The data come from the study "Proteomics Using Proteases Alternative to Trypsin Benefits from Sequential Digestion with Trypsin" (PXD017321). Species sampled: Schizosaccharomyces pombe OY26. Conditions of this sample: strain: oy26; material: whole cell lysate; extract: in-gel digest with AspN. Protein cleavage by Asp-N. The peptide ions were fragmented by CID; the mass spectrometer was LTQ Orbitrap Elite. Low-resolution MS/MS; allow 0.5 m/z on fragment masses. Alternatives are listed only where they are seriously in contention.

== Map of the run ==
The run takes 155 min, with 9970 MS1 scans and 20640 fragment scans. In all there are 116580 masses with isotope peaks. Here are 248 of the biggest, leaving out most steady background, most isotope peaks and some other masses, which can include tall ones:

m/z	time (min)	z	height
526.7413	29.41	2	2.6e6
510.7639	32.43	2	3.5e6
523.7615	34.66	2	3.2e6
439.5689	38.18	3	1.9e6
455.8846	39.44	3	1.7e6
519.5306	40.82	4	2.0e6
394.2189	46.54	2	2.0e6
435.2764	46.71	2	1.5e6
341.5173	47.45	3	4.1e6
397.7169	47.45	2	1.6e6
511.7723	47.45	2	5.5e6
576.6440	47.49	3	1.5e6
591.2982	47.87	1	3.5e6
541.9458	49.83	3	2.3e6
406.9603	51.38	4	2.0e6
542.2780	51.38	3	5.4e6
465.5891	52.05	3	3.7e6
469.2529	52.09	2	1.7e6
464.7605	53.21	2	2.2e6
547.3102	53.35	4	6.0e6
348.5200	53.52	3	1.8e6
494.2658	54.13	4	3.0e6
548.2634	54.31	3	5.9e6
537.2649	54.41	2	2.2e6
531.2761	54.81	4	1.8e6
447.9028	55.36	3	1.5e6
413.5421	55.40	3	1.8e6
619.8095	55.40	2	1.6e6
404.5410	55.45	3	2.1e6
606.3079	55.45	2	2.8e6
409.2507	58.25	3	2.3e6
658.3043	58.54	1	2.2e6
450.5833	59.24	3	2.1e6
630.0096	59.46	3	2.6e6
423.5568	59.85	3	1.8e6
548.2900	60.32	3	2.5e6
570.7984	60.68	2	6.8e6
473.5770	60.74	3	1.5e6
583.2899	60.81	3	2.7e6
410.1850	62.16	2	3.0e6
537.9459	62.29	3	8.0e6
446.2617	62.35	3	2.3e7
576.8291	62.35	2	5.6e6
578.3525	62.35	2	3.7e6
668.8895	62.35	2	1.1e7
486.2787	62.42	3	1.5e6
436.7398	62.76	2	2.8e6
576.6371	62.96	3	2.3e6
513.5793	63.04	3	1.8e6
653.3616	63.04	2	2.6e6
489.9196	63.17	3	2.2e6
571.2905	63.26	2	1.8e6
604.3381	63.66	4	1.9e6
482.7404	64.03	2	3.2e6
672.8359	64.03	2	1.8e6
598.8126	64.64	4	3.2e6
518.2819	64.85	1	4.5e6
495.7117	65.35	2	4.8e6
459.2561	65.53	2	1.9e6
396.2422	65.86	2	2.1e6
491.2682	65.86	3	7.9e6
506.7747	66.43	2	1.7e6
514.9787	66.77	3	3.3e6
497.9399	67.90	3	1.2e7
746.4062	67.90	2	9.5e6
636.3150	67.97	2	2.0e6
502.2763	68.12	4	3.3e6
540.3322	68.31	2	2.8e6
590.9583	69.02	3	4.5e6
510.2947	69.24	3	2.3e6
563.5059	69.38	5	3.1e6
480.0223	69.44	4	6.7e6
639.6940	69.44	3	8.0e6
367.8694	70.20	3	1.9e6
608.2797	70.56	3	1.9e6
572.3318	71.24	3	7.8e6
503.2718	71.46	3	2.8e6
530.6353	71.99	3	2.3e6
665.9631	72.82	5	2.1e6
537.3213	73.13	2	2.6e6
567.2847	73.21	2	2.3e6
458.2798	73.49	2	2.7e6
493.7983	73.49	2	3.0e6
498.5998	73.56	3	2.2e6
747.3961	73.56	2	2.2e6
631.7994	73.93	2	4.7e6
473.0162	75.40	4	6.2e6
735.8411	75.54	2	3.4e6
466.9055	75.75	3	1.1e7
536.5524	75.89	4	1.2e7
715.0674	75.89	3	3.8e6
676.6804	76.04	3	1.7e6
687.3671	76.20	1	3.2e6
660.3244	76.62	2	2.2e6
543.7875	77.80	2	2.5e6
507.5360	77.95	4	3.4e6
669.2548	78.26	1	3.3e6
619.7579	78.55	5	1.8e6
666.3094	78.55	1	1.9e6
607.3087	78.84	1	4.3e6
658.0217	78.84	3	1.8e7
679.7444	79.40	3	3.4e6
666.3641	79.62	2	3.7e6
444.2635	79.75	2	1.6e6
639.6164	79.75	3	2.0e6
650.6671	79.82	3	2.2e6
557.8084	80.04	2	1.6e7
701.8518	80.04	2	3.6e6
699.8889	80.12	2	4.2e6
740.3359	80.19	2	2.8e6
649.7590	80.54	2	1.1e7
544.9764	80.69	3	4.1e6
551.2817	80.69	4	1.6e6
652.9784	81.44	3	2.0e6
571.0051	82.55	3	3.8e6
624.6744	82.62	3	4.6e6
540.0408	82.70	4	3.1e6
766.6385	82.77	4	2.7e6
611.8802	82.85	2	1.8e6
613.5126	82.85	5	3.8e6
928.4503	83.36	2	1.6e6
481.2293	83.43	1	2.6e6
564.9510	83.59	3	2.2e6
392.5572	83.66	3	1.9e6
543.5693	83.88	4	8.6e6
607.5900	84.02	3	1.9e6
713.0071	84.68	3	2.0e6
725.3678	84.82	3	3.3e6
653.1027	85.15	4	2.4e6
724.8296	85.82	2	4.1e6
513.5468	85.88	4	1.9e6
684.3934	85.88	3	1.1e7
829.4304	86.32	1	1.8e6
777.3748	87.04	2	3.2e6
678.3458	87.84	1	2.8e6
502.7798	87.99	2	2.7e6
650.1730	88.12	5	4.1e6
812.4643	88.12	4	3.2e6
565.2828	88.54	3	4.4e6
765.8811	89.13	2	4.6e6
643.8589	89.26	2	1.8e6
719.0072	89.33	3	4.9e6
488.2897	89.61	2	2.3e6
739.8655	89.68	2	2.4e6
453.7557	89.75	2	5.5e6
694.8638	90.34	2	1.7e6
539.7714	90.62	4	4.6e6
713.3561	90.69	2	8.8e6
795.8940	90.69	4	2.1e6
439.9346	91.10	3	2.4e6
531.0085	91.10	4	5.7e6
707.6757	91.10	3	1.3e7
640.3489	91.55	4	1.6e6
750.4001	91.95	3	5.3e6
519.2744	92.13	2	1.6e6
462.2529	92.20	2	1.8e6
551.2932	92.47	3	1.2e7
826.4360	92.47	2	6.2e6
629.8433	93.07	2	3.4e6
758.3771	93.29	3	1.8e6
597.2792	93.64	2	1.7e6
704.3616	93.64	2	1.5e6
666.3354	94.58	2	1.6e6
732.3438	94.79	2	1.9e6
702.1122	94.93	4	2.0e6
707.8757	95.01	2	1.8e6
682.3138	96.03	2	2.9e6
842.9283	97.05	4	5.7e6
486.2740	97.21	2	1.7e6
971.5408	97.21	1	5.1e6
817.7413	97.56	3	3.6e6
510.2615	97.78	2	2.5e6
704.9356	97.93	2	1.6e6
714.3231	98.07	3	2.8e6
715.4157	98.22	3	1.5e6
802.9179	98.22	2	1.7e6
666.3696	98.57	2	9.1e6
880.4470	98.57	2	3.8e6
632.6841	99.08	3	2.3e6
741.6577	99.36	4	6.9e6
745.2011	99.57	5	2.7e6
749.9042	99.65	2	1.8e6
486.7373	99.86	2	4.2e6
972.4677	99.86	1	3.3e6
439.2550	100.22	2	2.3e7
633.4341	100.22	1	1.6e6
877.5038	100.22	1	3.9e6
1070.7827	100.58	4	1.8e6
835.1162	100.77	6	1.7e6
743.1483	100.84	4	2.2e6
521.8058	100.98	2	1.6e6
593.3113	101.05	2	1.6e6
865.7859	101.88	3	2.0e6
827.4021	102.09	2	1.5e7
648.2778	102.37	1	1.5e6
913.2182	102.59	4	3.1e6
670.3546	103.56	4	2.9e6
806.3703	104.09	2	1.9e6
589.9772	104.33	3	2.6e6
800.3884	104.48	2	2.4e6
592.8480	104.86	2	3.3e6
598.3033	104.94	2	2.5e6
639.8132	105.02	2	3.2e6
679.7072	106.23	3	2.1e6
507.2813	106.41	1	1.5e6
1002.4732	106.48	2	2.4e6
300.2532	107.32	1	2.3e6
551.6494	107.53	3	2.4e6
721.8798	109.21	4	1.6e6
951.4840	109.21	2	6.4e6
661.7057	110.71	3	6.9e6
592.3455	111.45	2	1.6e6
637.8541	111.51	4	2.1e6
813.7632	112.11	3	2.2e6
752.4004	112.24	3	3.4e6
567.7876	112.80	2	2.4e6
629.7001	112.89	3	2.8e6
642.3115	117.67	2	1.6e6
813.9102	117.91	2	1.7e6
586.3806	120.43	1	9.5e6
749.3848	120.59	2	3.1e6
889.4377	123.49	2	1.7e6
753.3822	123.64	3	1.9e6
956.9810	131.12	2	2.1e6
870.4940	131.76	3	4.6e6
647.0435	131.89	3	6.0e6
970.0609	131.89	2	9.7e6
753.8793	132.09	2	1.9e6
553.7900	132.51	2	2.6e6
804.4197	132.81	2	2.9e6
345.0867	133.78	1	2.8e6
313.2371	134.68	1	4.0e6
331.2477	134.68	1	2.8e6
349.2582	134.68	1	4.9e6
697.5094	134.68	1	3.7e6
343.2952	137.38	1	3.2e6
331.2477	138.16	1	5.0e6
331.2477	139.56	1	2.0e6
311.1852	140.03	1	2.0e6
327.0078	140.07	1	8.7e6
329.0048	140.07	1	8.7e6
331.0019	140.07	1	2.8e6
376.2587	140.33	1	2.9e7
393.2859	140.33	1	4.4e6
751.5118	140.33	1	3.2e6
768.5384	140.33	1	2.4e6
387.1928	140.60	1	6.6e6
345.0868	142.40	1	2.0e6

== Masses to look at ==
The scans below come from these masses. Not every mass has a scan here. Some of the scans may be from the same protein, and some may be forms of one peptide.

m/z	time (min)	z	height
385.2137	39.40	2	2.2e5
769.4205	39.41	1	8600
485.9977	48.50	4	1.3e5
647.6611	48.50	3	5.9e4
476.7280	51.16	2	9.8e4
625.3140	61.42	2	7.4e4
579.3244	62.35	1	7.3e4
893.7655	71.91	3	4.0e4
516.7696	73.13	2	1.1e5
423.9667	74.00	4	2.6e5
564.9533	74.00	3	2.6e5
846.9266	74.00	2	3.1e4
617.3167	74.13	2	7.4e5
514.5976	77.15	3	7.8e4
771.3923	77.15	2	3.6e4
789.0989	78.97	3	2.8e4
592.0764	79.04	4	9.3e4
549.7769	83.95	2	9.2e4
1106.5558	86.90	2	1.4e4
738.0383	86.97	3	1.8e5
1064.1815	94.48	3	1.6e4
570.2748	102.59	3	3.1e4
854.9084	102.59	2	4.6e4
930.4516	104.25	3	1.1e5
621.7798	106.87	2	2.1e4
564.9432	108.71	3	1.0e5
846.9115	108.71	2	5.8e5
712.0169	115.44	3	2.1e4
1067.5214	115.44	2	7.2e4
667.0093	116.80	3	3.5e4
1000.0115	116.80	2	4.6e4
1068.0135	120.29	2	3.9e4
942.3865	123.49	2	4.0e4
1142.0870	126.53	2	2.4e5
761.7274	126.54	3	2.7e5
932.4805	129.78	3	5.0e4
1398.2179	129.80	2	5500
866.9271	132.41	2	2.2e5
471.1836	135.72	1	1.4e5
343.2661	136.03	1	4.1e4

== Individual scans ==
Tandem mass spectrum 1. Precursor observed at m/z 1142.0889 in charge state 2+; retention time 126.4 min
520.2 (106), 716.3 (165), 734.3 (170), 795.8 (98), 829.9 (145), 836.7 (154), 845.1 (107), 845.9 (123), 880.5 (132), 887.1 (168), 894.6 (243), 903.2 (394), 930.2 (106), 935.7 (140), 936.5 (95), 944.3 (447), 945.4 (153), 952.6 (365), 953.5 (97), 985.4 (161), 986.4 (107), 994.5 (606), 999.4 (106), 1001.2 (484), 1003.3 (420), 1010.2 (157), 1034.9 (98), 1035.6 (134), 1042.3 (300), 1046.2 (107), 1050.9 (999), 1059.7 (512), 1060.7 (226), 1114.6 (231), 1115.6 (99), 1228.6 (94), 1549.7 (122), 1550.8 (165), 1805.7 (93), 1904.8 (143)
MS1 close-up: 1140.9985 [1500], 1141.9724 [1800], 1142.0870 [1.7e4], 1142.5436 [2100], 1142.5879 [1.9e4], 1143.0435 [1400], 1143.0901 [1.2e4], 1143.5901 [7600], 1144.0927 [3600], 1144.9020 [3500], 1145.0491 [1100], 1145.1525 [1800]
Peptide: DVPHLTAPIGINEGENFVTIF (0.99)
Fragment matches: 716.3 (b7-H2O), 734.3 (b7), 903.2 (b17++), 944.3 (b9), 945.4 (b9 13C), 952.6 (b18++), 1001.2 (b10), 1003.3 (b19++), 1034.9 (y19++), 1059.7 (b20++), 1114.6 (b11), 1115.6 (b11 13C), 1228.6 (b12), 1549.7 (y14)

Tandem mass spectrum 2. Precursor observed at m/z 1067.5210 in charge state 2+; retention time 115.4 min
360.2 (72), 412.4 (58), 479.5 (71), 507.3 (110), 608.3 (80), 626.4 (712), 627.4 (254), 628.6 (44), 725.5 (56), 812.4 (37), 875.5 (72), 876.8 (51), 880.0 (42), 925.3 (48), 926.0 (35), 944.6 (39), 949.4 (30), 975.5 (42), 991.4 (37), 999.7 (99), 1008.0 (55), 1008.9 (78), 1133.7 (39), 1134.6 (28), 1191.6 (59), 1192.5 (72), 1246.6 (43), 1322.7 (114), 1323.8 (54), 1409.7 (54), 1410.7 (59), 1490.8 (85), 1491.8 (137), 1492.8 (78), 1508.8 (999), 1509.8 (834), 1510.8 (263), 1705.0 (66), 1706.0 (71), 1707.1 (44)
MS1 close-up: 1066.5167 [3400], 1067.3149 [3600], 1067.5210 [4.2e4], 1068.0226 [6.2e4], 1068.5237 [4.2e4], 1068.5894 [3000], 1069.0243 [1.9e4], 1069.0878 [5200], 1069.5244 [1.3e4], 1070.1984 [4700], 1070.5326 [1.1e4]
Peptide: DFLGTKVNGC(cam)VMSVPVYFT (0.90)
Fragment matches: 608.3 (y5-H2O), 626.4 (y5), 627.4 (y5 13C), 725.5 (y6), 812.4 (y7), 875.5 (b8), 880.0 (y16++), 1191.6 (b11), 1322.7 (b12), 1323.8 (b12 13C), 1409.7 (b13), 1410.7 (b13 13C), 1490.8 (b14-H2O), 1491.8 (b14-NH3), 1492.8 (b14-NH3 13C), 1508.8 (b14), 1509.8 (b14 13C), 1705.0 (b16), 1706.0 (b16 13C)

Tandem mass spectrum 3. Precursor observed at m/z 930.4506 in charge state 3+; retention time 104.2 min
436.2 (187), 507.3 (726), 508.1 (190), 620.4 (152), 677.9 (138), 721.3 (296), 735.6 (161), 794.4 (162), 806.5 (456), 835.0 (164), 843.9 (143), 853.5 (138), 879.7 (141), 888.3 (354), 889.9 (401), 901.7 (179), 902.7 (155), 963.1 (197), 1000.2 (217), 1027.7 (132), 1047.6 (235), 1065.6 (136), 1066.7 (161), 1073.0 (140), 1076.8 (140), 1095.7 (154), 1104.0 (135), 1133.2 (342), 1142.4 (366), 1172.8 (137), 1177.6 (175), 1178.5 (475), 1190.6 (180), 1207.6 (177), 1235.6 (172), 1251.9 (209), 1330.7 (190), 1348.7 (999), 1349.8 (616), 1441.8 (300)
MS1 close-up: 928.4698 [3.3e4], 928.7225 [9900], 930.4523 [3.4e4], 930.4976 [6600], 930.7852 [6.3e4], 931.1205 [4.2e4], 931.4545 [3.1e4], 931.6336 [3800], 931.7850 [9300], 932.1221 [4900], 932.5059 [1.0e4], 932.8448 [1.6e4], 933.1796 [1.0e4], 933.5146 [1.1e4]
Peptide: (ac)-ADSEEYKTVIGISFGNQNSSIAFNR (0.95)
Fragment matches: 436.2 (y3), 507.3 (y4), 508.1 (y4 13C), 620.4 (y5), 677.9 (y12++), 721.3 (y13++), 794.4 (y7), 806.5 (y15++), 963.1 (y18++), 1065.6 (b9), 1133.2 (b21-H2O++), 1142.4 (b21++), 1177.6 (b22++), 1178.5 (b10), 1190.6 (y11-NH3), 1207.6 (y11), 1235.6 (b11), 1348.7 (b12), 1349.8 (b12 13C), 1441.8 (y13)

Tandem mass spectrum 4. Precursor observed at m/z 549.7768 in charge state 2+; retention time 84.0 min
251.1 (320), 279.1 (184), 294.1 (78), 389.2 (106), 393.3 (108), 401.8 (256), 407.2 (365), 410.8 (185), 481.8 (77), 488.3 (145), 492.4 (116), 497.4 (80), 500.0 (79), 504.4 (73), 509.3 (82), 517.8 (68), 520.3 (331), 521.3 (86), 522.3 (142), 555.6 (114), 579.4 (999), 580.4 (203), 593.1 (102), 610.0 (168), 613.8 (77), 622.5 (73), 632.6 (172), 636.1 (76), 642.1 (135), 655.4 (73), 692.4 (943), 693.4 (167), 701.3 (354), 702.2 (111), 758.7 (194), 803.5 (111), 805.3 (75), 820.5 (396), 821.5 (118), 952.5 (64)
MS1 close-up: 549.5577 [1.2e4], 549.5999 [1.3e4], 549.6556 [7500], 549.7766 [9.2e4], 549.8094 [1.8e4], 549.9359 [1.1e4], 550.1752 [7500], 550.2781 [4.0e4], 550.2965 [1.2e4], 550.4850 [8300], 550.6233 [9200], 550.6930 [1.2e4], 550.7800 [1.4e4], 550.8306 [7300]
Peptide: DYQLGEVFK (0.99)
Fragment matches: 251.1 (a2), 279.1 (b2), 294.1 (y2), 389.2 (b3-H2O), 393.3 (y3), 401.8 (y7-H2O++), 407.2 (b3), 410.8 (y7++), 492.4 (y8++), 504.4 (y4-H2O), 520.3 (b4), 521.3 (b4 13C), 522.3 (y4), 579.4 (y5), 580.4 (y5 13C), 692.4 (y6), 693.4 (y6 13C), 803.5 (y7-NH3), 805.3 (b7), 820.5 (y7), 821.5 (y7 13C), 952.5 (b8)

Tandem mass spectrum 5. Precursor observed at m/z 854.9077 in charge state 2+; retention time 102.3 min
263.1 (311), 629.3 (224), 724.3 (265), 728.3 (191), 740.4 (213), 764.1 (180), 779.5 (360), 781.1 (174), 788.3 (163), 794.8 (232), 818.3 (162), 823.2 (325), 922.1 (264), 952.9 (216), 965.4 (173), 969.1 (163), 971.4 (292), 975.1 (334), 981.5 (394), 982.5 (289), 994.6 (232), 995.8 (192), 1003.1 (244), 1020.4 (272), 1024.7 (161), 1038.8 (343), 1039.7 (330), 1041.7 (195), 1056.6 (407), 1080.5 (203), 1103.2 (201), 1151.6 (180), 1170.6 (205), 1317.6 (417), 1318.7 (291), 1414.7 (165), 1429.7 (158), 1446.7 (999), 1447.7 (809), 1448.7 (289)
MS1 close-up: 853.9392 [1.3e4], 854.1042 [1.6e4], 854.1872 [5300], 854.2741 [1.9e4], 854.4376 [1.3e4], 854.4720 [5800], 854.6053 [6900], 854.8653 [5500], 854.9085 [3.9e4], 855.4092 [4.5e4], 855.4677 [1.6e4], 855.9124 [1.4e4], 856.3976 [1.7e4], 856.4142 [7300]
Peptide: DLVTEAVEKANM(ox)EPF (0.99)
Fragment matches: 263.1 (y2), 629.3 (b6), 724.3 (y6), 728.3 (b7), 788.3 (y14-H2O++), 981.5 (y8), 982.5 (y8 13C), 1056.6 (b10), 1080.5 (y9), 1151.6 (y10), 1170.6 (b11), 1317.6 (b12), 1318.7 (b12 13C), 1429.7 (b13-NH3), 1446.7 (b13), 1447.7 (b13 13C)

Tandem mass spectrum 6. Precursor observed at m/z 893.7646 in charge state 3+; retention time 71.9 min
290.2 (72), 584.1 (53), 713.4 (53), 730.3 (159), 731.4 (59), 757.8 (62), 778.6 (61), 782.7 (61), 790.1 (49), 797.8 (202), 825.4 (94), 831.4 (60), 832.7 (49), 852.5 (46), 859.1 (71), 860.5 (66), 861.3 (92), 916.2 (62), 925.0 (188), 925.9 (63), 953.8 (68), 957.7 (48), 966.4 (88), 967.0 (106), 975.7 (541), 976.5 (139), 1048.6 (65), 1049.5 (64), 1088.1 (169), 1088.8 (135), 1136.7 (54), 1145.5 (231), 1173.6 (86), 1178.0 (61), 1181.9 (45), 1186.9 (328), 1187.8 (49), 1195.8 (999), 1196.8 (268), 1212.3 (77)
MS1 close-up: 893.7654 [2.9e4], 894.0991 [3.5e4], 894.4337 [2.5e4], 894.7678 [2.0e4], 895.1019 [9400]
Peptide: (ac)-SKGPGDFKKSWNGFAAQTPQNTPSS (0.90)
Fragment matches: 290.2 (y3), 584.1 (b6), 730.3 (y7), 790.1 (b14++), 797.8 (b22+++), 825.4 (b15++), 861.3 (b16++), 925.0 (b17++), 975.7 (b18++), 1048.6 (y19++), 1088.1 (b20++), 1145.5 (b21++), 1186.9 (b22-H2O++ or b22-NH3++), 1195.8 (b22++)

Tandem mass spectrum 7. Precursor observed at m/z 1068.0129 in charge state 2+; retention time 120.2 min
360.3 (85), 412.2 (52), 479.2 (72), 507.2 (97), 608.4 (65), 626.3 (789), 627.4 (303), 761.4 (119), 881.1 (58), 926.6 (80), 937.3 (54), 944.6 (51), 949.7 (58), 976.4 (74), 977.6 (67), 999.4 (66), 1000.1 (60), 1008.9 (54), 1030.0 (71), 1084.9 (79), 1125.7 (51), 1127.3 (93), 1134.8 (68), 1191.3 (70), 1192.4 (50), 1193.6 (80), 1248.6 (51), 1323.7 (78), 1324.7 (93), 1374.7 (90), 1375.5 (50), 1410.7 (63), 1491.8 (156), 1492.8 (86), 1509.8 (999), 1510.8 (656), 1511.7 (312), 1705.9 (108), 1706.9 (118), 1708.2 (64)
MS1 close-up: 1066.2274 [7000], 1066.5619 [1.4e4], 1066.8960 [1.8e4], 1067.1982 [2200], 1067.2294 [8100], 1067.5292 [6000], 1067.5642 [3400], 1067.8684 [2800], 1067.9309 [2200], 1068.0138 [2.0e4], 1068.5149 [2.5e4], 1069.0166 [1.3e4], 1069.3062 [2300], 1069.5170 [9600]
Peptide: DFLGTKVN(deam)GC(cam)VMSVPVYFT (0.80); or other (0.20)
Fragment matches: 412.2 (y3-H2O), 608.4 (y5-H2O), 626.3 (y5), 627.4 (y5 13C), 761.4 (b7), 937.3 (y17++), 1323.7 (b12), 1374.7 (y12), 1375.5 (y12 13C), 1410.7 (b13), 1491.8 (b14-H2O), 1509.8 (b14), 1510.8 (b14 13C), 1705.9 (b16), 1706.9 (b16 13C)

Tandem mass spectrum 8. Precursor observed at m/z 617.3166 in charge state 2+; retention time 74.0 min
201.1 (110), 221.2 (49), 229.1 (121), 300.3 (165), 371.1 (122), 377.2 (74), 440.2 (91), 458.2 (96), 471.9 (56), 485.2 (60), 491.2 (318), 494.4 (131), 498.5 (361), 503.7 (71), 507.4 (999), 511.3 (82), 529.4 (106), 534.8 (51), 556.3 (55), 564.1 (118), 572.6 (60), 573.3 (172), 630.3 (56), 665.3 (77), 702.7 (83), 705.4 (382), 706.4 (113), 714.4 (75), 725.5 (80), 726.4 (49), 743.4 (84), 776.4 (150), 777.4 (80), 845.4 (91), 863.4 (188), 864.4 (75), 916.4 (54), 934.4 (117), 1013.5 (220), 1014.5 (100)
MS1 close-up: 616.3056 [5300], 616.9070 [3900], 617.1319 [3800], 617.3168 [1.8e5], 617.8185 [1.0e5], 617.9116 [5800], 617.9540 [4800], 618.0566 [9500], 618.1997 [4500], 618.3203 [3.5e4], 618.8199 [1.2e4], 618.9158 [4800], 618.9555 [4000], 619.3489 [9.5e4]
Peptide: DLAASATLNRMA (0.99)
Fragment matches: 201.1 (a2), 221.2 (y2), 229.1 (b2), 300.3 (b3), 371.1 (b4), 377.2 (y3), 440.2 (b5-H2O), 458.2 (b5), 491.2 (y4), 494.4 (y10-H2O++), 498.5 (b10-H2O++), 507.4 (b10++), 511.3 (b6-H2O), 529.4 (b6), 630.3 (b7), 705.4 (y6), 706.4 (y6 13C), 743.4 (b8), 776.4 (y7), 777.4 (y7 13C), 845.4 (y8-H2O), 863.4 (y8), 864.4 (y8 13C), 916.4 (y9-H2O), 934.4 (y9), 1013.5 (b10), 1014.5 (b10 13C)

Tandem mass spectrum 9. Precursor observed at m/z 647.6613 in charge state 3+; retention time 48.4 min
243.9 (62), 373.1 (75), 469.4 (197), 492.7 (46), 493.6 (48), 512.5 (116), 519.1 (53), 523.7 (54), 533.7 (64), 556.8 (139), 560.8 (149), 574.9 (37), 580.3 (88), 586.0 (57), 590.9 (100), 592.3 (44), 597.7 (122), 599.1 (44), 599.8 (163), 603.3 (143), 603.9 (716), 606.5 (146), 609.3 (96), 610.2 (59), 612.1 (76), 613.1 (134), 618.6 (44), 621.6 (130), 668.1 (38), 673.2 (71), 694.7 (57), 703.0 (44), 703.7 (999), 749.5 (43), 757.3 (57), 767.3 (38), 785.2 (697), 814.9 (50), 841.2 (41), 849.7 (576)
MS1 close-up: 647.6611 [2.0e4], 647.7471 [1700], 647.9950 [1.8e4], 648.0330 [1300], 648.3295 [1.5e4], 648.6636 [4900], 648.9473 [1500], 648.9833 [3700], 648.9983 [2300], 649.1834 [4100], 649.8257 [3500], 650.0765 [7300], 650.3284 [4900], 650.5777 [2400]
Peptide: DQEYHGVQARGQLVRNA (0.99)
Fragment matches: 243.9 (b2), 373.1 (b3), 469.4 (y13+++), 492.7 (y9++), 519.1 (b4-NH3), 556.8 (y10++), 580.3 (b15+++), 606.5 (y11++), 609.3 (y16+++), 621.6 (b11++), 673.2 (b5), 703.7 (y13++), 757.3 (y7), 785.2 (y14++), 849.7 (y15++)

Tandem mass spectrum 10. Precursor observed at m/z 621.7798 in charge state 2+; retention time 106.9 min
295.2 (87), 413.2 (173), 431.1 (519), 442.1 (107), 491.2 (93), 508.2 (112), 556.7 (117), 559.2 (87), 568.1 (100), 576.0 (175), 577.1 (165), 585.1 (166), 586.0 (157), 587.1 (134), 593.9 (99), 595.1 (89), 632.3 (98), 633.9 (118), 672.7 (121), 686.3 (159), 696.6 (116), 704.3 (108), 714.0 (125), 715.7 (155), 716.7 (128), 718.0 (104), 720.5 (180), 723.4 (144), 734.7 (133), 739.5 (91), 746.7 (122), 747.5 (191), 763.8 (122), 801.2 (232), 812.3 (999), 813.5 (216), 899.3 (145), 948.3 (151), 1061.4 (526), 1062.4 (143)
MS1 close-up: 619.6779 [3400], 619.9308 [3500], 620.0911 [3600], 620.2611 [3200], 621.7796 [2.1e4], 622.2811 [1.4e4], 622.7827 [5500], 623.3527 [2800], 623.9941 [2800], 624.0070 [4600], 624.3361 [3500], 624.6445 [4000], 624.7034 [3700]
Peptide: DDLSPSGEFLY (0.99)
Fragment matches: 295.2 (y2), 431.1 (b4), 442.1 (y3), 801.2 (b8), 812.3 (y7), 813.5 (y7 13C), 899.3 (y8), 948.3 (b9), 1061.4 (b10), 1062.4 (b10 13C)

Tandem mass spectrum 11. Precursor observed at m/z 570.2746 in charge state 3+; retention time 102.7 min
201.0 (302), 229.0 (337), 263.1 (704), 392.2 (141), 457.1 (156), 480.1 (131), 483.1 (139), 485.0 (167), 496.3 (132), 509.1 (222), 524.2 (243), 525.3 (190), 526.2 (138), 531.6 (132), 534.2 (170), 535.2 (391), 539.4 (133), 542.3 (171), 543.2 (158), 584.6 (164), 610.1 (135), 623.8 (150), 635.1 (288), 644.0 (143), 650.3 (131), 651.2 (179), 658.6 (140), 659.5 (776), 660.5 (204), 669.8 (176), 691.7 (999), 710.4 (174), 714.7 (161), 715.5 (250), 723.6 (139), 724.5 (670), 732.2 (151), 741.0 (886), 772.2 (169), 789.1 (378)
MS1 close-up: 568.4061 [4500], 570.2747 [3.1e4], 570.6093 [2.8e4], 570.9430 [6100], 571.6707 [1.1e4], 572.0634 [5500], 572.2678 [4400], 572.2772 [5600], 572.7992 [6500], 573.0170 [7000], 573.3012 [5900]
Peptide: DLVTEAVEKANM(ox)EPF (0.99)
Fragment matches: 201.0 (a2), 229.0 (b2), 263.1 (y2), 392.2 (y3), 659.5 (b12++), 691.7 (y12++), 741.0 (y13++)

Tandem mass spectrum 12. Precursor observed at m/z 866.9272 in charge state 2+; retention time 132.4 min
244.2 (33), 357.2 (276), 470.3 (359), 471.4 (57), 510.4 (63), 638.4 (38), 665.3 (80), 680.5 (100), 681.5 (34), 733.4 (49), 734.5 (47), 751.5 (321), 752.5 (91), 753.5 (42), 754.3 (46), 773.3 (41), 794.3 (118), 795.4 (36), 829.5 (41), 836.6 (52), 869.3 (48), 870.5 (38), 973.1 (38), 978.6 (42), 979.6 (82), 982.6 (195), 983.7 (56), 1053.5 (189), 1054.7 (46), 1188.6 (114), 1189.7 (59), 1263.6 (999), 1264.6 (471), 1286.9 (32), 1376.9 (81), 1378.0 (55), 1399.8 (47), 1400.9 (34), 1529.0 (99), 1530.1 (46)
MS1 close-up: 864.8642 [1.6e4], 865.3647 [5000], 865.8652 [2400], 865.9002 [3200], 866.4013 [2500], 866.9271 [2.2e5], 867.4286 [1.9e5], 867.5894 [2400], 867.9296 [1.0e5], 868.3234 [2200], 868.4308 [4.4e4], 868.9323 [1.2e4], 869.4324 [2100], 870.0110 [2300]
Peptide: DQIIPLAIDC(cam)FLEEG (0.99)
Fragment matches: 244.2 (b2), 357.2 (b3), 470.3 (b4), 471.4 (b4 13C), 680.5 (b6), 681.5 (b6 13C), 733.4 (b7-H2O), 751.5 (b7), 752.5 (b7 13C), 754.3 (y6), 836.6 (a8), 869.3 (y7), 979.6 (b9), 982.6 (y8), 983.7 (y8 13C), 1053.5 (y9), 1263.6 (y11), 1264.6 (y11 13C), 1376.9 (y12), 1378.0 (y12 13C), 1399.8 (b12), 1400.9 (b12 13C), 1529.0 (b13), 1530.1 (b13 13C)

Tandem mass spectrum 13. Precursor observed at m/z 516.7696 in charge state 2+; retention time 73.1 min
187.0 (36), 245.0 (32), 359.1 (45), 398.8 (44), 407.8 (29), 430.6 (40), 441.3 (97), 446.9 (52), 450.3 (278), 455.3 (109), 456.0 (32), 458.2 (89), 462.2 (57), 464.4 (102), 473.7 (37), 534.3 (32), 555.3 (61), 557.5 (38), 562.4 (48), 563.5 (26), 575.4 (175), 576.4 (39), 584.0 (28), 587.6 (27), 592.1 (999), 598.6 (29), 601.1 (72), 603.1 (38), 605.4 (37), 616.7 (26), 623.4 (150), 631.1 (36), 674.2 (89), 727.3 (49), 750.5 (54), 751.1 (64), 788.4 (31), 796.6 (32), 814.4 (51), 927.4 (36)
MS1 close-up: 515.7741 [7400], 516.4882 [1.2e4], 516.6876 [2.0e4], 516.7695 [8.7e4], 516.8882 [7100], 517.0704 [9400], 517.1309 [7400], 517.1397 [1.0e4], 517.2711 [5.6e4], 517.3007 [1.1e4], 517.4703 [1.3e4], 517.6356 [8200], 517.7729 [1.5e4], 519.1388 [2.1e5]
Peptide: DENVLRSLS (0.99)
Fragment matches: 245.0 (b2), 359.1 (b3), 441.3 (b4-NH3), 450.3 (y8-H2O++), 455.3 (b8-H2O++), 458.2 (b4), 462.2 (y4), 464.4 (b8++), 575.4 (y5), 576.4 (y5 13C), 674.2 (y6), 727.3 (b6), 788.4 (y7), 814.4 (b7), 927.4 (b8)

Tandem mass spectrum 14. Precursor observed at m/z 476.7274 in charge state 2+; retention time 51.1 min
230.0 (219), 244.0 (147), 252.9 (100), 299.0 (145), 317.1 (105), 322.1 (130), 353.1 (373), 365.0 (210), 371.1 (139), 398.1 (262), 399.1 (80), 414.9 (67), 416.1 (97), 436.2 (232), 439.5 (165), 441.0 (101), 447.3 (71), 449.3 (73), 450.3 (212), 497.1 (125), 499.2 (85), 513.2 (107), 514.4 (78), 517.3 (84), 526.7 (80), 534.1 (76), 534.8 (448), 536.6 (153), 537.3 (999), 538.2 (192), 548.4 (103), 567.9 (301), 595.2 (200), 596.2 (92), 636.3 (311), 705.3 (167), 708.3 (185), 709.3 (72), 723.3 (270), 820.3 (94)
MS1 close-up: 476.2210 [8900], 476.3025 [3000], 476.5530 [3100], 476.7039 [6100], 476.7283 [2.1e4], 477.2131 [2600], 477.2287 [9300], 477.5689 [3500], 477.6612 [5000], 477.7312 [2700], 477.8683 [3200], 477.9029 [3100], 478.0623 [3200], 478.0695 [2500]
Peptide: DNSVTNFR (0.99)
Fragment matches: 230.0 (b2), 299.0 (b3-H2O), 317.1 (b3), 322.1 (y2), 353.1 (y6-H2O++), 398.1 (b4-H2O), 416.1 (b4), 436.2 (y3), 499.2 (b5-H2O), 537.3 (y4), 538.2 (y4 13C), 636.3 (y5), 705.3 (y6-H2O), 723.3 (y6)

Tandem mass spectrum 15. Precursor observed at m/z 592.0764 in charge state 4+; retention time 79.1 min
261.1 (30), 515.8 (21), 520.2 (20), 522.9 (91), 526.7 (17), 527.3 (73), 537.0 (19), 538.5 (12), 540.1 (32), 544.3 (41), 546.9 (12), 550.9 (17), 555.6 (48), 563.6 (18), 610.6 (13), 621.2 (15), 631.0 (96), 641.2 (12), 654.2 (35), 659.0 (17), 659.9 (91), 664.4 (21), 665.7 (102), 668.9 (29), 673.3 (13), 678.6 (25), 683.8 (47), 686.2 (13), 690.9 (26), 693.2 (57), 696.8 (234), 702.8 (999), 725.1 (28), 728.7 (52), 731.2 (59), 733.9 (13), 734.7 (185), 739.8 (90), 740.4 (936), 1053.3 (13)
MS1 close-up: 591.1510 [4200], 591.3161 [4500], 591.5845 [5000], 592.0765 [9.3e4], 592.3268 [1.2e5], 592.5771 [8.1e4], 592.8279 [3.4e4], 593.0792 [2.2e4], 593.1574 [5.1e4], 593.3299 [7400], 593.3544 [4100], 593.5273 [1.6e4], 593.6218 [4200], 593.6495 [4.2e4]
Peptide: DVHLSKAALEKARQTLQSQLE (0.70); or YDLKTGASALIKMASLAIEDVR (0.05); or other (0.25)
Different peptides fit this precursor.
Fragment matches for the first candidate: 261.1 (y2), 631.0 (b17+++), 659.9 (b18+++), 696.8 (b19-H2O+++ or b19-NH3+++), 702.8 (b19+++), 740.4 (b20+++)

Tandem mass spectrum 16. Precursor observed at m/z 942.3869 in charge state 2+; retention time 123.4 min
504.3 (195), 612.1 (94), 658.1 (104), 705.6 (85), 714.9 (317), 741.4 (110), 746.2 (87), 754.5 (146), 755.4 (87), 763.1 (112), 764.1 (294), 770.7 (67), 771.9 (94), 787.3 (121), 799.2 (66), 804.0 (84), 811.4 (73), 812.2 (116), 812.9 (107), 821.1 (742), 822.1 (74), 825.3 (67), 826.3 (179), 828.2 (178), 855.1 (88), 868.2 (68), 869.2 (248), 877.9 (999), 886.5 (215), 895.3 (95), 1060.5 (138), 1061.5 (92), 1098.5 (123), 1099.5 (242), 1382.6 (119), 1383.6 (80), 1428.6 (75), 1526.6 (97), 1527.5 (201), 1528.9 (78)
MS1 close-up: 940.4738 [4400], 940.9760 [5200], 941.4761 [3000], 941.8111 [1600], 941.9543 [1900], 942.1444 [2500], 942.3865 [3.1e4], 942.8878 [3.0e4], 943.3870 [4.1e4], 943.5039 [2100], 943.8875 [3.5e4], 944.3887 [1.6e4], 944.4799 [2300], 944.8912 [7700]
Peptide: none found

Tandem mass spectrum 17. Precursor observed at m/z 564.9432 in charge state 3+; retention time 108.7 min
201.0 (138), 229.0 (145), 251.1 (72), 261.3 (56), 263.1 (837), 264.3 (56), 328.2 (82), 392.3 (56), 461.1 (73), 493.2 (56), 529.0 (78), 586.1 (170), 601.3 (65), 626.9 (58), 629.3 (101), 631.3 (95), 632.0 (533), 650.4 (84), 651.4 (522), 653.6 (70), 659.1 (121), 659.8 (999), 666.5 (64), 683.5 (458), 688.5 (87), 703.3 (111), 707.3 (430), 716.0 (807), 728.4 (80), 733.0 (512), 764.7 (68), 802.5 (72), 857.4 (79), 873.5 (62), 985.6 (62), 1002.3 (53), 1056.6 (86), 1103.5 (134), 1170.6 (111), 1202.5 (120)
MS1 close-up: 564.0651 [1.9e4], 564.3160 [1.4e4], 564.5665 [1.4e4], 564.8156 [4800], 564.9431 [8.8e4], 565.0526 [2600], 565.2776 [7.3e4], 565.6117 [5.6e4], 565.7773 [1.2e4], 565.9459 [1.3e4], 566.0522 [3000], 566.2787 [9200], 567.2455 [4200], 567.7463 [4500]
Compared with scan 5, this peptide measures about 15.99 Da lighter. Recurring here: that scan's b6, b7, b10, b11 and y2.
Peptide: DLVTEAVEKANMEPF (0.99)
Fragment matches: 201.0 (a2), 229.0 (b2), 263.1 (y2), 328.2 (b3), 392.3 (y3), 493.2 (b9++), 529.0 (b10++), 586.1 (b11++), 601.3 (a6), 629.3 (b6), 651.4 (b12++), 683.5 (y12++), 707.3 (b13-H2O++ or b13-NH3++), 716.0 (b13++), 728.4 (b7), 733.0 (y13++), 764.7 (b14++), 857.4 (b8), 985.6 (b9), 1056.6 (b10), 1170.6 (b11)

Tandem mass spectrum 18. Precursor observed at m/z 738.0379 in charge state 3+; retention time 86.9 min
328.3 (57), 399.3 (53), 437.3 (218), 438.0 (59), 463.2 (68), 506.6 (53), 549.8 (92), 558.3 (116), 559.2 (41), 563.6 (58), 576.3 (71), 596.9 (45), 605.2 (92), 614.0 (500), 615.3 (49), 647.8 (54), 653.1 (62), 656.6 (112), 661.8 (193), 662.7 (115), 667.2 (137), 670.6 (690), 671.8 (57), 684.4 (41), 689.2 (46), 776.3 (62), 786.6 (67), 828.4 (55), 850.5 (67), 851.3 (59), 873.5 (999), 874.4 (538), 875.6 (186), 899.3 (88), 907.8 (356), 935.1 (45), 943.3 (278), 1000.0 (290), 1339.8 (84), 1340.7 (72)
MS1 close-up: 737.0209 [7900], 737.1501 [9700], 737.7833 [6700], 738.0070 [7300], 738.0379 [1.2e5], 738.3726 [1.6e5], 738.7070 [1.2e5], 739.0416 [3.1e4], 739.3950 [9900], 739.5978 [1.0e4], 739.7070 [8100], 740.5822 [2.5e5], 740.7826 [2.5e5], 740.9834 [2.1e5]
Peptide: DVLANEEGNRQIPSILSYHG (0.99)
Fragment matches: 328.3 (b3), 399.3 (b4), 437.3 (y8++), 463.2 (y4), 549.8 (b10++), 558.3 (y5-H2O or y10++), 576.3 (y5), 614.0 (b11++), 661.8 (b12-NH3++ or b12-H2O++), 670.6 (b12++), 689.2 (y6), 776.3 (y7), 828.4 (b8), 850.5 (y15++), 873.5 (y8), 874.4 (y8 13C), 907.8 (y16++), 943.3 (y17++), 1000.0 (y18++), 1339.8 (b12), 1340.7 (b12 13C)

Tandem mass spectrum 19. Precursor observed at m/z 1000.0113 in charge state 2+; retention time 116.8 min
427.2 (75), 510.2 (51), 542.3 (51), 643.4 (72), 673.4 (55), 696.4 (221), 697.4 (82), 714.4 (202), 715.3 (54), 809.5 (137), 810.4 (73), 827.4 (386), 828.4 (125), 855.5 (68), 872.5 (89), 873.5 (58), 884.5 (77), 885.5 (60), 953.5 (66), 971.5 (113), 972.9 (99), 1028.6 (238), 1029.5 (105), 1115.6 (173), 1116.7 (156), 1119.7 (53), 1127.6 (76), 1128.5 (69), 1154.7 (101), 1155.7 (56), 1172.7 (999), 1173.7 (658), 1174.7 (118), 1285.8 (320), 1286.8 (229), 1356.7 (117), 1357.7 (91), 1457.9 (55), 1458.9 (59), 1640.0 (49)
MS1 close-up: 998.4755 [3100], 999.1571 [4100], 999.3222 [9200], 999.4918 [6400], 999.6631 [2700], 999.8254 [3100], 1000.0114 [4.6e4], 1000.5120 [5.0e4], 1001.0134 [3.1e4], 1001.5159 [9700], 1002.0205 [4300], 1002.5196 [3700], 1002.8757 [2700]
Peptide: DPSELTAIGSGVQASLIGHF (0.99)
Fragment matches: 542.3 (b5), 643.4 (b6), 673.4 (y6), 696.4 (b7-H2O), 697.4 (b7-H2O 13C), 714.4 (b7), 715.3 (b7 13C), 809.5 (b8-H2O), 827.4 (b8), 828.4 (b8 13C), 855.5 (y8-NH3), 872.5 (y8), 873.5 (y8 13C), 884.5 (b9), 971.5 (b10 or y9), 1028.6 (y10), 1029.5 (y10 13C), 1115.6 (y11), 1127.6 (b12), 1172.7 (y12), 1173.7 (y12 13C), 1285.8 (y13), 1286.8 (y13 13C), 1356.7 (y14), 1357.7 (y14 13C), 1457.9 (y15), 1458.9 (y15 13C), 1640.0 (b17)

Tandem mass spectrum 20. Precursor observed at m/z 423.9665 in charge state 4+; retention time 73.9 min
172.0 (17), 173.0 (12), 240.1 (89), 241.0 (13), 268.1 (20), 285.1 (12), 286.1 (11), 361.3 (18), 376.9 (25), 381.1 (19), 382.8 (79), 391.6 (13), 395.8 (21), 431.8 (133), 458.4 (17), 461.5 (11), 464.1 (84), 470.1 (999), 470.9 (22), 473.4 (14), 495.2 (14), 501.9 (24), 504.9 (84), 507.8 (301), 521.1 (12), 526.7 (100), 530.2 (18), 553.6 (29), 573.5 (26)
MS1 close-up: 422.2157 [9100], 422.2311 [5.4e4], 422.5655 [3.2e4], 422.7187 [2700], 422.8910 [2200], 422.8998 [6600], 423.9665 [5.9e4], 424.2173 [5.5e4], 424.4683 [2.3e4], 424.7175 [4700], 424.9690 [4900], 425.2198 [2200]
Peptide: DGIDFHSSINRLRY (0.98)
Fragment matches: 382.8 (y9+++), 431.8 (y10+++), 464.1 (y11-H2O+++), 470.1 (y11+++), 504.9 (y8++ or b13+++), 507.8 (y12+++), 526.7 (y13+++), 573.5 (y9++)

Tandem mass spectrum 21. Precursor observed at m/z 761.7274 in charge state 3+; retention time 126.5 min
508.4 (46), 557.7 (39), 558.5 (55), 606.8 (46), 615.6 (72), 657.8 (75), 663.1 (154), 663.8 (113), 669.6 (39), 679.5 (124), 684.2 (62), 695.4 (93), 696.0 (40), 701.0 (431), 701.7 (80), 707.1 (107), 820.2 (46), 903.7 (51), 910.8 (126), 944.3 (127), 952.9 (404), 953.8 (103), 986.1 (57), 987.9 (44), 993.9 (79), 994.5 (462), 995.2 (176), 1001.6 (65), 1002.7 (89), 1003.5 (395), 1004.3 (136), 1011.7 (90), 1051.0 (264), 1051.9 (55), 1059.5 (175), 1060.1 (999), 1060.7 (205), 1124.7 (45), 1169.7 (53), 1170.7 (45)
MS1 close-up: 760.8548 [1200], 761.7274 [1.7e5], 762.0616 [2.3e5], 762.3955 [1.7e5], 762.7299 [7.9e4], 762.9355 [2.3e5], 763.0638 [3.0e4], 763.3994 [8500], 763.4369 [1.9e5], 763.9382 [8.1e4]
The same neutral mass as scan 1, in a different charge state and at about the same time. Recurring here: scan 1's b10, b18++, b19++ and b20++.
Peptide: DVPHLTAPIGINEGENFVTIF (0.90)
Fragment matches: 663.1 (b6), 679.5 (b13++), 952.9 (b18++), 1001.6 (b10), 1003.5 (b19++), 1051.0 (b20-NH3++ or b20-H2O++), 1059.5 (b20++), 1169.7 (y10), 1170.7 (y10 13C)

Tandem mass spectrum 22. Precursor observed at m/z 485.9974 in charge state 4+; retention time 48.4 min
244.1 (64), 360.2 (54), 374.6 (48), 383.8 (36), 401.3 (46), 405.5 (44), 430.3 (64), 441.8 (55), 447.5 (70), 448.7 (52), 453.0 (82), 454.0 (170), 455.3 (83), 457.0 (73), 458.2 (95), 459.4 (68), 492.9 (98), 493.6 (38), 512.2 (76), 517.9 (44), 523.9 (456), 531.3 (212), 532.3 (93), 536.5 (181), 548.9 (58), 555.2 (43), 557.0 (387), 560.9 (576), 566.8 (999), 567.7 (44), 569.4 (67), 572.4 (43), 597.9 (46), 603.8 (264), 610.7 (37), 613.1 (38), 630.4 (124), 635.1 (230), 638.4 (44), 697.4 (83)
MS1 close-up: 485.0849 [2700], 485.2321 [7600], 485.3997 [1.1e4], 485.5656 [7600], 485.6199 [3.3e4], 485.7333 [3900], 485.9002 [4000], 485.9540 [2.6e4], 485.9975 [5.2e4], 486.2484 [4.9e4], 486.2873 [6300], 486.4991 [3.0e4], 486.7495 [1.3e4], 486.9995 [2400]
The same neutral mass as scan 9, in a different charge state and at about the same time. The peaks in common include scan 9's b2, y9++ and y10++.
Peptide: DQEYHGVQARGQLVRNA (0.99)
Fragment matches: 244.1 (b2), 360.2 (y3), 492.9 (y9++), 523.9 (y14+++), 536.5 (b4), 557.0 (y10++), 566.8 (y15+++), 572.4 (y5), 635.1 (y12++)

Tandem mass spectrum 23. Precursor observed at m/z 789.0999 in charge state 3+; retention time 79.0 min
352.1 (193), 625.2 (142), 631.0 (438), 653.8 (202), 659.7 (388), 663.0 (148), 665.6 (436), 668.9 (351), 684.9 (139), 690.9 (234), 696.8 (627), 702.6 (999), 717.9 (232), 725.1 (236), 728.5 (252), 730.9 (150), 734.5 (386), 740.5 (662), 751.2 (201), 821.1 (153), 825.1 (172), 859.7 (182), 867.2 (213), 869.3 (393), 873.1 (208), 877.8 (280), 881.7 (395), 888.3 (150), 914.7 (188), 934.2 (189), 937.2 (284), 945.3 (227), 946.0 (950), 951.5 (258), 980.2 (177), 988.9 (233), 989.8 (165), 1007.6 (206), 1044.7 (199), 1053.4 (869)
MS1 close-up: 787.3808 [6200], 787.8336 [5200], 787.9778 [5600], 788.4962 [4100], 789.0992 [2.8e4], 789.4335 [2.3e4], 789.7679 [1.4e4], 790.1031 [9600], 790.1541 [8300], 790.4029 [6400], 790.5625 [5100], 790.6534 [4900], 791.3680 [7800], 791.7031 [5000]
Peptide: DVHLSKAALEKARQTLQSQLE (0.90)
Fragment matches: 352.1 (b3), 631.0 (b17+++), 659.7 (b18+++), 702.6 (b19+++), 717.9 (y19+++), 740.5 (b20+++), 751.2 (b7 or y20+++), 825.1 (b15++), 881.7 (b16++), 946.0 (b17++), 951.5 (y17++), 980.2 (b18-H2O++), 1007.6 (y18++), 1053.4 (b19++)

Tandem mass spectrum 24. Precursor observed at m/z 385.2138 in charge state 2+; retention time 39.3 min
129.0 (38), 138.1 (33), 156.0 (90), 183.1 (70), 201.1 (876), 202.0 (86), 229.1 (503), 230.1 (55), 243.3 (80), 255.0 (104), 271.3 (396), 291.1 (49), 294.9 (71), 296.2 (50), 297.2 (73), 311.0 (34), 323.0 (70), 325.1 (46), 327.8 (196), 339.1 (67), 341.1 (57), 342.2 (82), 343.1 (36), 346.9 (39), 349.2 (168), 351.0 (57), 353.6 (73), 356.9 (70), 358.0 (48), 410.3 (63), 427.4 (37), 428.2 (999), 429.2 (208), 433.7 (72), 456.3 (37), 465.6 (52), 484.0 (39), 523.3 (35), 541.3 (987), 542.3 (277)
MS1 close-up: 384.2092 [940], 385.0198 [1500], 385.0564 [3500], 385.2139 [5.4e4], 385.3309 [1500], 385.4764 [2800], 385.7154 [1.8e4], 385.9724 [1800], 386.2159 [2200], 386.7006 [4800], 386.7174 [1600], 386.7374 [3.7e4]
Peptide: DLLGKSH (0.99)
Fragment matches: 138.1 (y1-H2O), 156.0 (y1), 201.1 (a2), 229.1 (b2), 243.3 (y2), 271.3 (y5++), 327.8 (y6++), 342.2 (b3), 410.3 (y4-H2O), 428.2 (y4), 429.2 (y4 13C), 523.3 (y5-H2O), 541.3 (y5), 542.3 (y5 13C)

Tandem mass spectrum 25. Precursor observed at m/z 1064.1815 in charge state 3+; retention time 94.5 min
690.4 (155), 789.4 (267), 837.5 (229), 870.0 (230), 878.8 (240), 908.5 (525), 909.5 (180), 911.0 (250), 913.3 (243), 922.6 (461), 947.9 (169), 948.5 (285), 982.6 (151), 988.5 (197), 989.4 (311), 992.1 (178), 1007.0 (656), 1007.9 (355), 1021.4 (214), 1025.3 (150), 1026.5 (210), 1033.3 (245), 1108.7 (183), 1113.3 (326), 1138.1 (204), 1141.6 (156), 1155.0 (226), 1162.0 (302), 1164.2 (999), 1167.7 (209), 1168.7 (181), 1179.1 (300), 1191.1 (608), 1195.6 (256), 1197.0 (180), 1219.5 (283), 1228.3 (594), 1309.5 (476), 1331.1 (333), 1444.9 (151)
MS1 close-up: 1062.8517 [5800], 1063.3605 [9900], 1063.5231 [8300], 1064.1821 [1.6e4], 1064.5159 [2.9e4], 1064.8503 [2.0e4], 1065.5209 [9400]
Relative to scan 3, the neutral mass is about 401.19 Da heavier. Shifted by that mass, divided by the ion's charge: that scan's y3 to 837.5 (y7 here), y4 to 908.5 (y8 here), y5 to 1021.4 (y9 here), y7 to 1195.6 (y11 here), y12++ to 878.8 (y16++ here).
Peptide: (ac)-ADSEEYKTVIGISFGNQNSSIAFNRDGKT (0.90)
Fragment matches: 690.4 (y6), 837.5 (y7), 878.8 (y16++), 908.5 (y8), 909.5 (y8 13C), 989.4 (b18-H2O++), 1007.0 (y19++), 1021.4 (y9), 1108.7 (y10), 1113.3 (y21++), 1195.6 (y11), 1309.5 (y12)

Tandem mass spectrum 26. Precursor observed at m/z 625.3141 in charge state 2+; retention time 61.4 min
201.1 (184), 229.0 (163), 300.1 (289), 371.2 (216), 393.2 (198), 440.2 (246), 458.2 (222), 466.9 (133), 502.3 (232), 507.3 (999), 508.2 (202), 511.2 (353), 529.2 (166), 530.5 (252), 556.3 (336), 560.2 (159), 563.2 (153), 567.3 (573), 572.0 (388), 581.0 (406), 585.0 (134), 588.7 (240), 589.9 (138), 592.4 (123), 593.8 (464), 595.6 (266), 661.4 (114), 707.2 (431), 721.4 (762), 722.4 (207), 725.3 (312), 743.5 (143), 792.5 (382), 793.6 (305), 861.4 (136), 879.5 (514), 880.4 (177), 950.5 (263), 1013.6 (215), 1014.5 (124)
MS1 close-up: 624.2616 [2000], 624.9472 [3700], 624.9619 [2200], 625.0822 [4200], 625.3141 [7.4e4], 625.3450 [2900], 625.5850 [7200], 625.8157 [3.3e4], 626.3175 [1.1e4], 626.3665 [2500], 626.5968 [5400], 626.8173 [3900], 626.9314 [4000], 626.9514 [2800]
Compared with scan 8, this peptide measures about 16.00 Da heavier. Shared peaks include scan 8's b2, b3, b4, b5, b6, b8 and b10. Moved by the same mass: scan 8's y3 to 393.2, y4 to 507.3, y6 to 721.4, y7 to 792.5, y8 to 879.5.
Peptide: DLAASATLNRM(ox)A (0.99)
Fragment matches: 201.1 (a2), 229.0 (b2), 300.1 (b3), 371.2 (b4), 393.2 (y3), 440.2 (b5-H2O or y8++), 458.2 (b5), 466.9 (y9-H2O++), 507.3 (y4), 508.2 (y4 13C), 511.2 (y10++ or b6-H2O), 529.2 (b6), 581.0 (b11++), 721.4 (y6), 722.4 (y6 13C), 743.5 (b8), 792.5 (y7), 861.4 (y8-H2O), 879.5 (y8), 880.4 (y8 13C), 950.5 (y9), 1013.6 (b10), 1014.5 (b10 13C)

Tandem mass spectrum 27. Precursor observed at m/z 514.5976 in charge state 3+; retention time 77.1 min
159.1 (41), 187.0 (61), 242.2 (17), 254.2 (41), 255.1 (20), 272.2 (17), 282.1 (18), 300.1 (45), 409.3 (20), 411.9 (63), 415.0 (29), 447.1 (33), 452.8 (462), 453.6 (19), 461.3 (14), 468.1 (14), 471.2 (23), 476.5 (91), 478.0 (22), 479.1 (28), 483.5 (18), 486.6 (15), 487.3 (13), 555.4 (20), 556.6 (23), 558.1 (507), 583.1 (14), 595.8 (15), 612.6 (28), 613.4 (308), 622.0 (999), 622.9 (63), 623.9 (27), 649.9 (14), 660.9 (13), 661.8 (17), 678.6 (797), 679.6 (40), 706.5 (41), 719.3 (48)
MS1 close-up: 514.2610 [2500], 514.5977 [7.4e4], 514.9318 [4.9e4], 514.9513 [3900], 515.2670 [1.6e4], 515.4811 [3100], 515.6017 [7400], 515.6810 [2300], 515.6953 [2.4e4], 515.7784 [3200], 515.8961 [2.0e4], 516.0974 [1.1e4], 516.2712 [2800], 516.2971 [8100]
Peptide: DAIQYEFRQKML (0.90)
Fragment matches: 159.1 (a2), 187.0 (b2), 300.1 (b3), 411.9 (y6++), 452.8 (y10+++), 476.5 (y7++ or y11+++), 558.1 (y8++), 622.0 (y9++), 678.6 (y10++)

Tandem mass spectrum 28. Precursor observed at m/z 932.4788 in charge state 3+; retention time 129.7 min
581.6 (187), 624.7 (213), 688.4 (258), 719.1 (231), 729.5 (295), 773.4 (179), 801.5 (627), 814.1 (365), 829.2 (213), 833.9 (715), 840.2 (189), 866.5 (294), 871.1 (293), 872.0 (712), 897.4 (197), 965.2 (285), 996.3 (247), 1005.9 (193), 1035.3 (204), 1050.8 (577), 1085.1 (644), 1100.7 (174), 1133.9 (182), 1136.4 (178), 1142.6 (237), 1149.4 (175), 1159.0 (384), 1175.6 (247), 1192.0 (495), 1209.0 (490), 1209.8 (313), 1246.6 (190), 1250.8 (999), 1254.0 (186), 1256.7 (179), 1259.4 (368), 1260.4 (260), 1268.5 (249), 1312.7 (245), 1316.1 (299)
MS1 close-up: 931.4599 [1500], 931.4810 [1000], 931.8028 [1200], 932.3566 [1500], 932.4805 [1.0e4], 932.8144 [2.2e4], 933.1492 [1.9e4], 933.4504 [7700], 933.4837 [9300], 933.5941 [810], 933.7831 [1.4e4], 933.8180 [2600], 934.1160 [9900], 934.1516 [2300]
Against scan 1, this peptide measures about 512.25 Da heavier. The peaks in common include that scan's y19++. Moved by the same mass, divided by the ion's charge: scan 1's b7 to 1246.6 (b12 here), b17++ to 1159.0 (b22++ here), b18++ to 1209.0 (b23++ here), b19++ to 1259.4 (b24++ here), b20++ to 1316.1 (b25++ here).
Peptide: DAQVVDVPHLTAPIGINEGENFVTIF (0.90)
Fragment matches: 814.1 (b16++), 871.1 (b17++), 1035.3 (y19++), 1159.0 (b22++), 1175.6 (b11), 1192.0 (y22++), 1209.0 (b23++), 1246.6 (b12), 1259.4 (b24++), 1316.1 (b25++)

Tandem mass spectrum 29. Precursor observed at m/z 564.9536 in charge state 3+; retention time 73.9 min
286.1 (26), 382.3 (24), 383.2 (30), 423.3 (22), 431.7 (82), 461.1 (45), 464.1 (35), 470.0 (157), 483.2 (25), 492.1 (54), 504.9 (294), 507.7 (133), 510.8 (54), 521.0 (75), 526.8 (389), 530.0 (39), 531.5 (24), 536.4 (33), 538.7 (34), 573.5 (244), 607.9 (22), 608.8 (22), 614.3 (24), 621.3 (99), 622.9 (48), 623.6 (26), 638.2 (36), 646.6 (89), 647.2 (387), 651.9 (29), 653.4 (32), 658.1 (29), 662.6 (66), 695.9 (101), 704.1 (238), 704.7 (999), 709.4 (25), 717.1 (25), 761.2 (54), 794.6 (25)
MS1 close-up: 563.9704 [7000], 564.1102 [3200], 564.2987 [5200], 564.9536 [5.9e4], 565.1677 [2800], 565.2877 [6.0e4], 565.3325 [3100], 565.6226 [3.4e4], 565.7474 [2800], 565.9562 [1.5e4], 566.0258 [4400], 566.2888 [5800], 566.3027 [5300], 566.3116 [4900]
The same neutral mass as scan 20, at another charge and at about the same time. The peaks in common include that scan's y9++, y10+++, y11+++, y12+++ and y13+++.
Peptide: DGIDFHSSINRLRY (0.99)
Fragment matches: 286.1 (b3), 383.2 (b4-H2O), 431.7 (y10+++), 470.0 (y11+++), 504.9 (y8++ or b13+++), 507.7 (y12+++), 526.8 (y13+++), 573.5 (y9++), 647.2 (y10++), 704.7 (y11++)

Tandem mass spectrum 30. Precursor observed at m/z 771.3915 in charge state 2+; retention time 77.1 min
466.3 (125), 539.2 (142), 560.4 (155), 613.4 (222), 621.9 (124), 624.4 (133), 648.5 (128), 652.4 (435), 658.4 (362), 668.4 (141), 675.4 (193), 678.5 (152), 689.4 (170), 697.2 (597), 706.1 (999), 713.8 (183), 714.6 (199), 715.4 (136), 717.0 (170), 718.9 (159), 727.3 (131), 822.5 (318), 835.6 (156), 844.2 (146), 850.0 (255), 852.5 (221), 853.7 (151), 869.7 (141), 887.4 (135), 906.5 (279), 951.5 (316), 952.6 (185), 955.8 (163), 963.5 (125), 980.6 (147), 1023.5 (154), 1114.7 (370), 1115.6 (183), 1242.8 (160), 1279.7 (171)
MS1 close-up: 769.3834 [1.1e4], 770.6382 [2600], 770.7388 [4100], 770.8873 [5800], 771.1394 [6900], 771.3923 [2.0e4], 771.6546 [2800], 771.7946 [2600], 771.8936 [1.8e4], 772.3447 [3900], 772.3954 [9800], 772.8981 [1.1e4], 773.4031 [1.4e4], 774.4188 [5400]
Peptide: DAIQYEFRQKML (0.99)
Fragment matches: 621.9 (y9++), 675.4 (y5), 678.5 (y10++), 706.1 (b11++), 713.8 (y11++), 822.5 (y6), 951.5 (y7), 952.6 (y7 13C), 1023.5 (b8), 1114.7 (y8), 1115.6 (y8 13C), 1242.8 (y9), 1279.7 (b10)

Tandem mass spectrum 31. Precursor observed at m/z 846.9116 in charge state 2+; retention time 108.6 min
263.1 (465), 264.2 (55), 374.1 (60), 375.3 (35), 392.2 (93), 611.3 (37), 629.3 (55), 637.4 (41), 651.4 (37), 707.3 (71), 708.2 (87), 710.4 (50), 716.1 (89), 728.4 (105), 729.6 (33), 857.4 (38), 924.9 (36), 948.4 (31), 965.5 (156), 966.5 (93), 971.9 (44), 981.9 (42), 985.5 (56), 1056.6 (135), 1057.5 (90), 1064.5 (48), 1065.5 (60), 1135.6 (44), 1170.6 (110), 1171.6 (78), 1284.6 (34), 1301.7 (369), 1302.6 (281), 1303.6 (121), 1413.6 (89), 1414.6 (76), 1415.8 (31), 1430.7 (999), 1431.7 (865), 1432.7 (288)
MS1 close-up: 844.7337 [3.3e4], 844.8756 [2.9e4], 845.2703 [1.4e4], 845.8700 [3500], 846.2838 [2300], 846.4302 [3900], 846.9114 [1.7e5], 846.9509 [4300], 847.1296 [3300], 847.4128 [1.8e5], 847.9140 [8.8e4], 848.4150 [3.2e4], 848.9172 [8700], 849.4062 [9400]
Same neutral mass as scan 17, at another charge and at about the same time. Shared peaks include scan 17's b8, b9, b10, b11, b12++, b13++, y2 and y3.
Peptide: DLVTEAVEKANMEPF (0.99)
Fragment matches: 263.1 (y2), 374.1 (y3-H2O), 392.2 (y3), 611.3 (b6-H2O), 629.3 (b6), 637.4 (y5), 651.4 (b12++), 708.2 (y6), 710.4 (b7-H2O), 716.1 (b13++), 728.4 (b7), 857.4 (b8), 948.4 (y8-NH3), 965.5 (y8), 966.5 (y8 13C), 985.5 (b9), 1056.6 (b10), 1057.5 (b10 13C), 1064.5 (y9), 1135.6 (y10), 1170.6 (b11), 1171.6 (b11 13C), 1284.6 (b12-NH3), 1301.7 (b12), 1302.6 (b12 13C), 1413.6 (b13-NH3), 1414.6 (b13-NH3 13C), 1430.7 (b13), 1431.7 (b13 13C)

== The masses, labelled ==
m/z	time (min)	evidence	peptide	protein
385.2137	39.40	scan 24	DLLGKSH	SPAC57A7.12
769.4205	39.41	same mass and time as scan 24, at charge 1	DLLGKSH	SPAC57A7.12
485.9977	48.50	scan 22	DQEYHGVQARGQLVRNA	SPAC57A7.12
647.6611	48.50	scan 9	DQEYHGVQARGQLVRNA	SPAC57A7.12
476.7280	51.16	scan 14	DNSVTNFR	SPAC57A7.12
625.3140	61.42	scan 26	DLAASATLNRM(ox)A	SPAC57A7.12
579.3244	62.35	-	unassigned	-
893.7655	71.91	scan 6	(ac)-SKGPGDFKKSWNGFAAQTPQNTPSS	SPBC2D10.11c
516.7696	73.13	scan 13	DENVLRSLS	SPBC2D10.11c
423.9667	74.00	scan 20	DGIDFHSSINRLRY	SPAC57A7.12
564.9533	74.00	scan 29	DGIDFHSSINRLRY	SPAC57A7.12
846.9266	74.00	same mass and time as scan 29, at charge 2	DGIDFHSSINRLRY	SPAC57A7.12
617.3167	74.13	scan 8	DLAASATLNRMA	SPAC57A7.12
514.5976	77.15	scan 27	DAIQYEFRQKML	SPBC2D10.11c
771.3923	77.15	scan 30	DAIQYEFRQKML	SPBC2D10.11c
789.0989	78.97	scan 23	DVHLSKAALEKARQTLQSQLE	SPBC2D10.11c
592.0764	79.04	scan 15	DVHLSKAALEKARQTLQSQLE (uncertain)	SPBC2D10.11c, if the peptide is right
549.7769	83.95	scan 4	DYQLGEVFK	SPBC2D10.11c
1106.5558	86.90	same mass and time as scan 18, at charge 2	DVLANEEGNRQIPSILSYHG	SPAC57A7.12
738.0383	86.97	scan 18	DVLANEEGNRQIPSILSYHG	SPAC57A7.12
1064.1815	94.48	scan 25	(ac)-ADSEEYKTVIGISFGNQNSSIAFNRDGKT	SPAC57A7.12
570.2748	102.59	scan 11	DLVTEAVEKANM(ox)EPF	SPAC57A7.12
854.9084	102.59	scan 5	DLVTEAVEKANM(ox)EPF	SPAC57A7.12
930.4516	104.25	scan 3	(ac)-ADSEEYKTVIGISFGNQNSSIAFNR	SPAC57A7.12
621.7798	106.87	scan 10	DDLSPSGEFLY	SPBC2D10.11c
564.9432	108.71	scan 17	DLVTEAVEKANMEPF	SPAC57A7.12
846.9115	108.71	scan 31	DLVTEAVEKANMEPF	SPAC57A7.12
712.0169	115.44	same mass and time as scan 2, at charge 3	DFLGTKVNGC(cam)VMSVPVYFT	SPAC57A7.12
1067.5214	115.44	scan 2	DFLGTKVNGC(cam)VMSVPVYFT	SPAC57A7.12
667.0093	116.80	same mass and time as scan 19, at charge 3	DPSELTAIGSGVQASLIGHF	SPAC57A7.12
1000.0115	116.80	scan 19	DPSELTAIGSGVQASLIGHF	SPAC57A7.12
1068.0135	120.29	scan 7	DFLGTKVN(deam)GC(cam)VMSVPVYFT (uncertain)	SPAC57A7.12, if the peptide is right
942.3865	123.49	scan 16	unassigned	-
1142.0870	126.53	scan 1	DVPHLTAPIGINEGENFVTIF	SPAC57A7.12
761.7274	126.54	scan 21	DVPHLTAPIGINEGENFVTIF	SPAC57A7.12
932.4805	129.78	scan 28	DAQVVDVPHLTAPIGINEGENFVTIF	SPAC57A7.12
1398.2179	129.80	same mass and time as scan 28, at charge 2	DAQVVDVPHLTAPIGINEGENFVTIF	SPAC57A7.12
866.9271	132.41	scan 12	DQIIPLAIDC(cam)FLEEG	SPBC2D10.11c
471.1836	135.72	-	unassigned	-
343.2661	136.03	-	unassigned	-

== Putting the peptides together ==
- Scans 1, 2, 3, 5, 8, 9, 11, 14, 17, 18, 19, 20, 21, 22, 24, 25, 26, 28, 29 and 31: 13 peptides of Heat shock protein 70 homolog C57A7.12 (SPAC57A7.12, P87142). These scans cover residues 18-98, 157-175, 313-353, 396-415 and 425-450 of its 566 residues. Scan 7 may belong here too.
- Scans 4, 6, 10, 12, 13, 23, 27 and 30: 7 peptides of Putative nucleosome assembly protein C2D10.11C (SPBC2D10.11c, P78920). These scans cover residues 2-47, 106-117, 188-196, 235-245 and 319-342 of its 379 residues. Scan 15 may belong here too.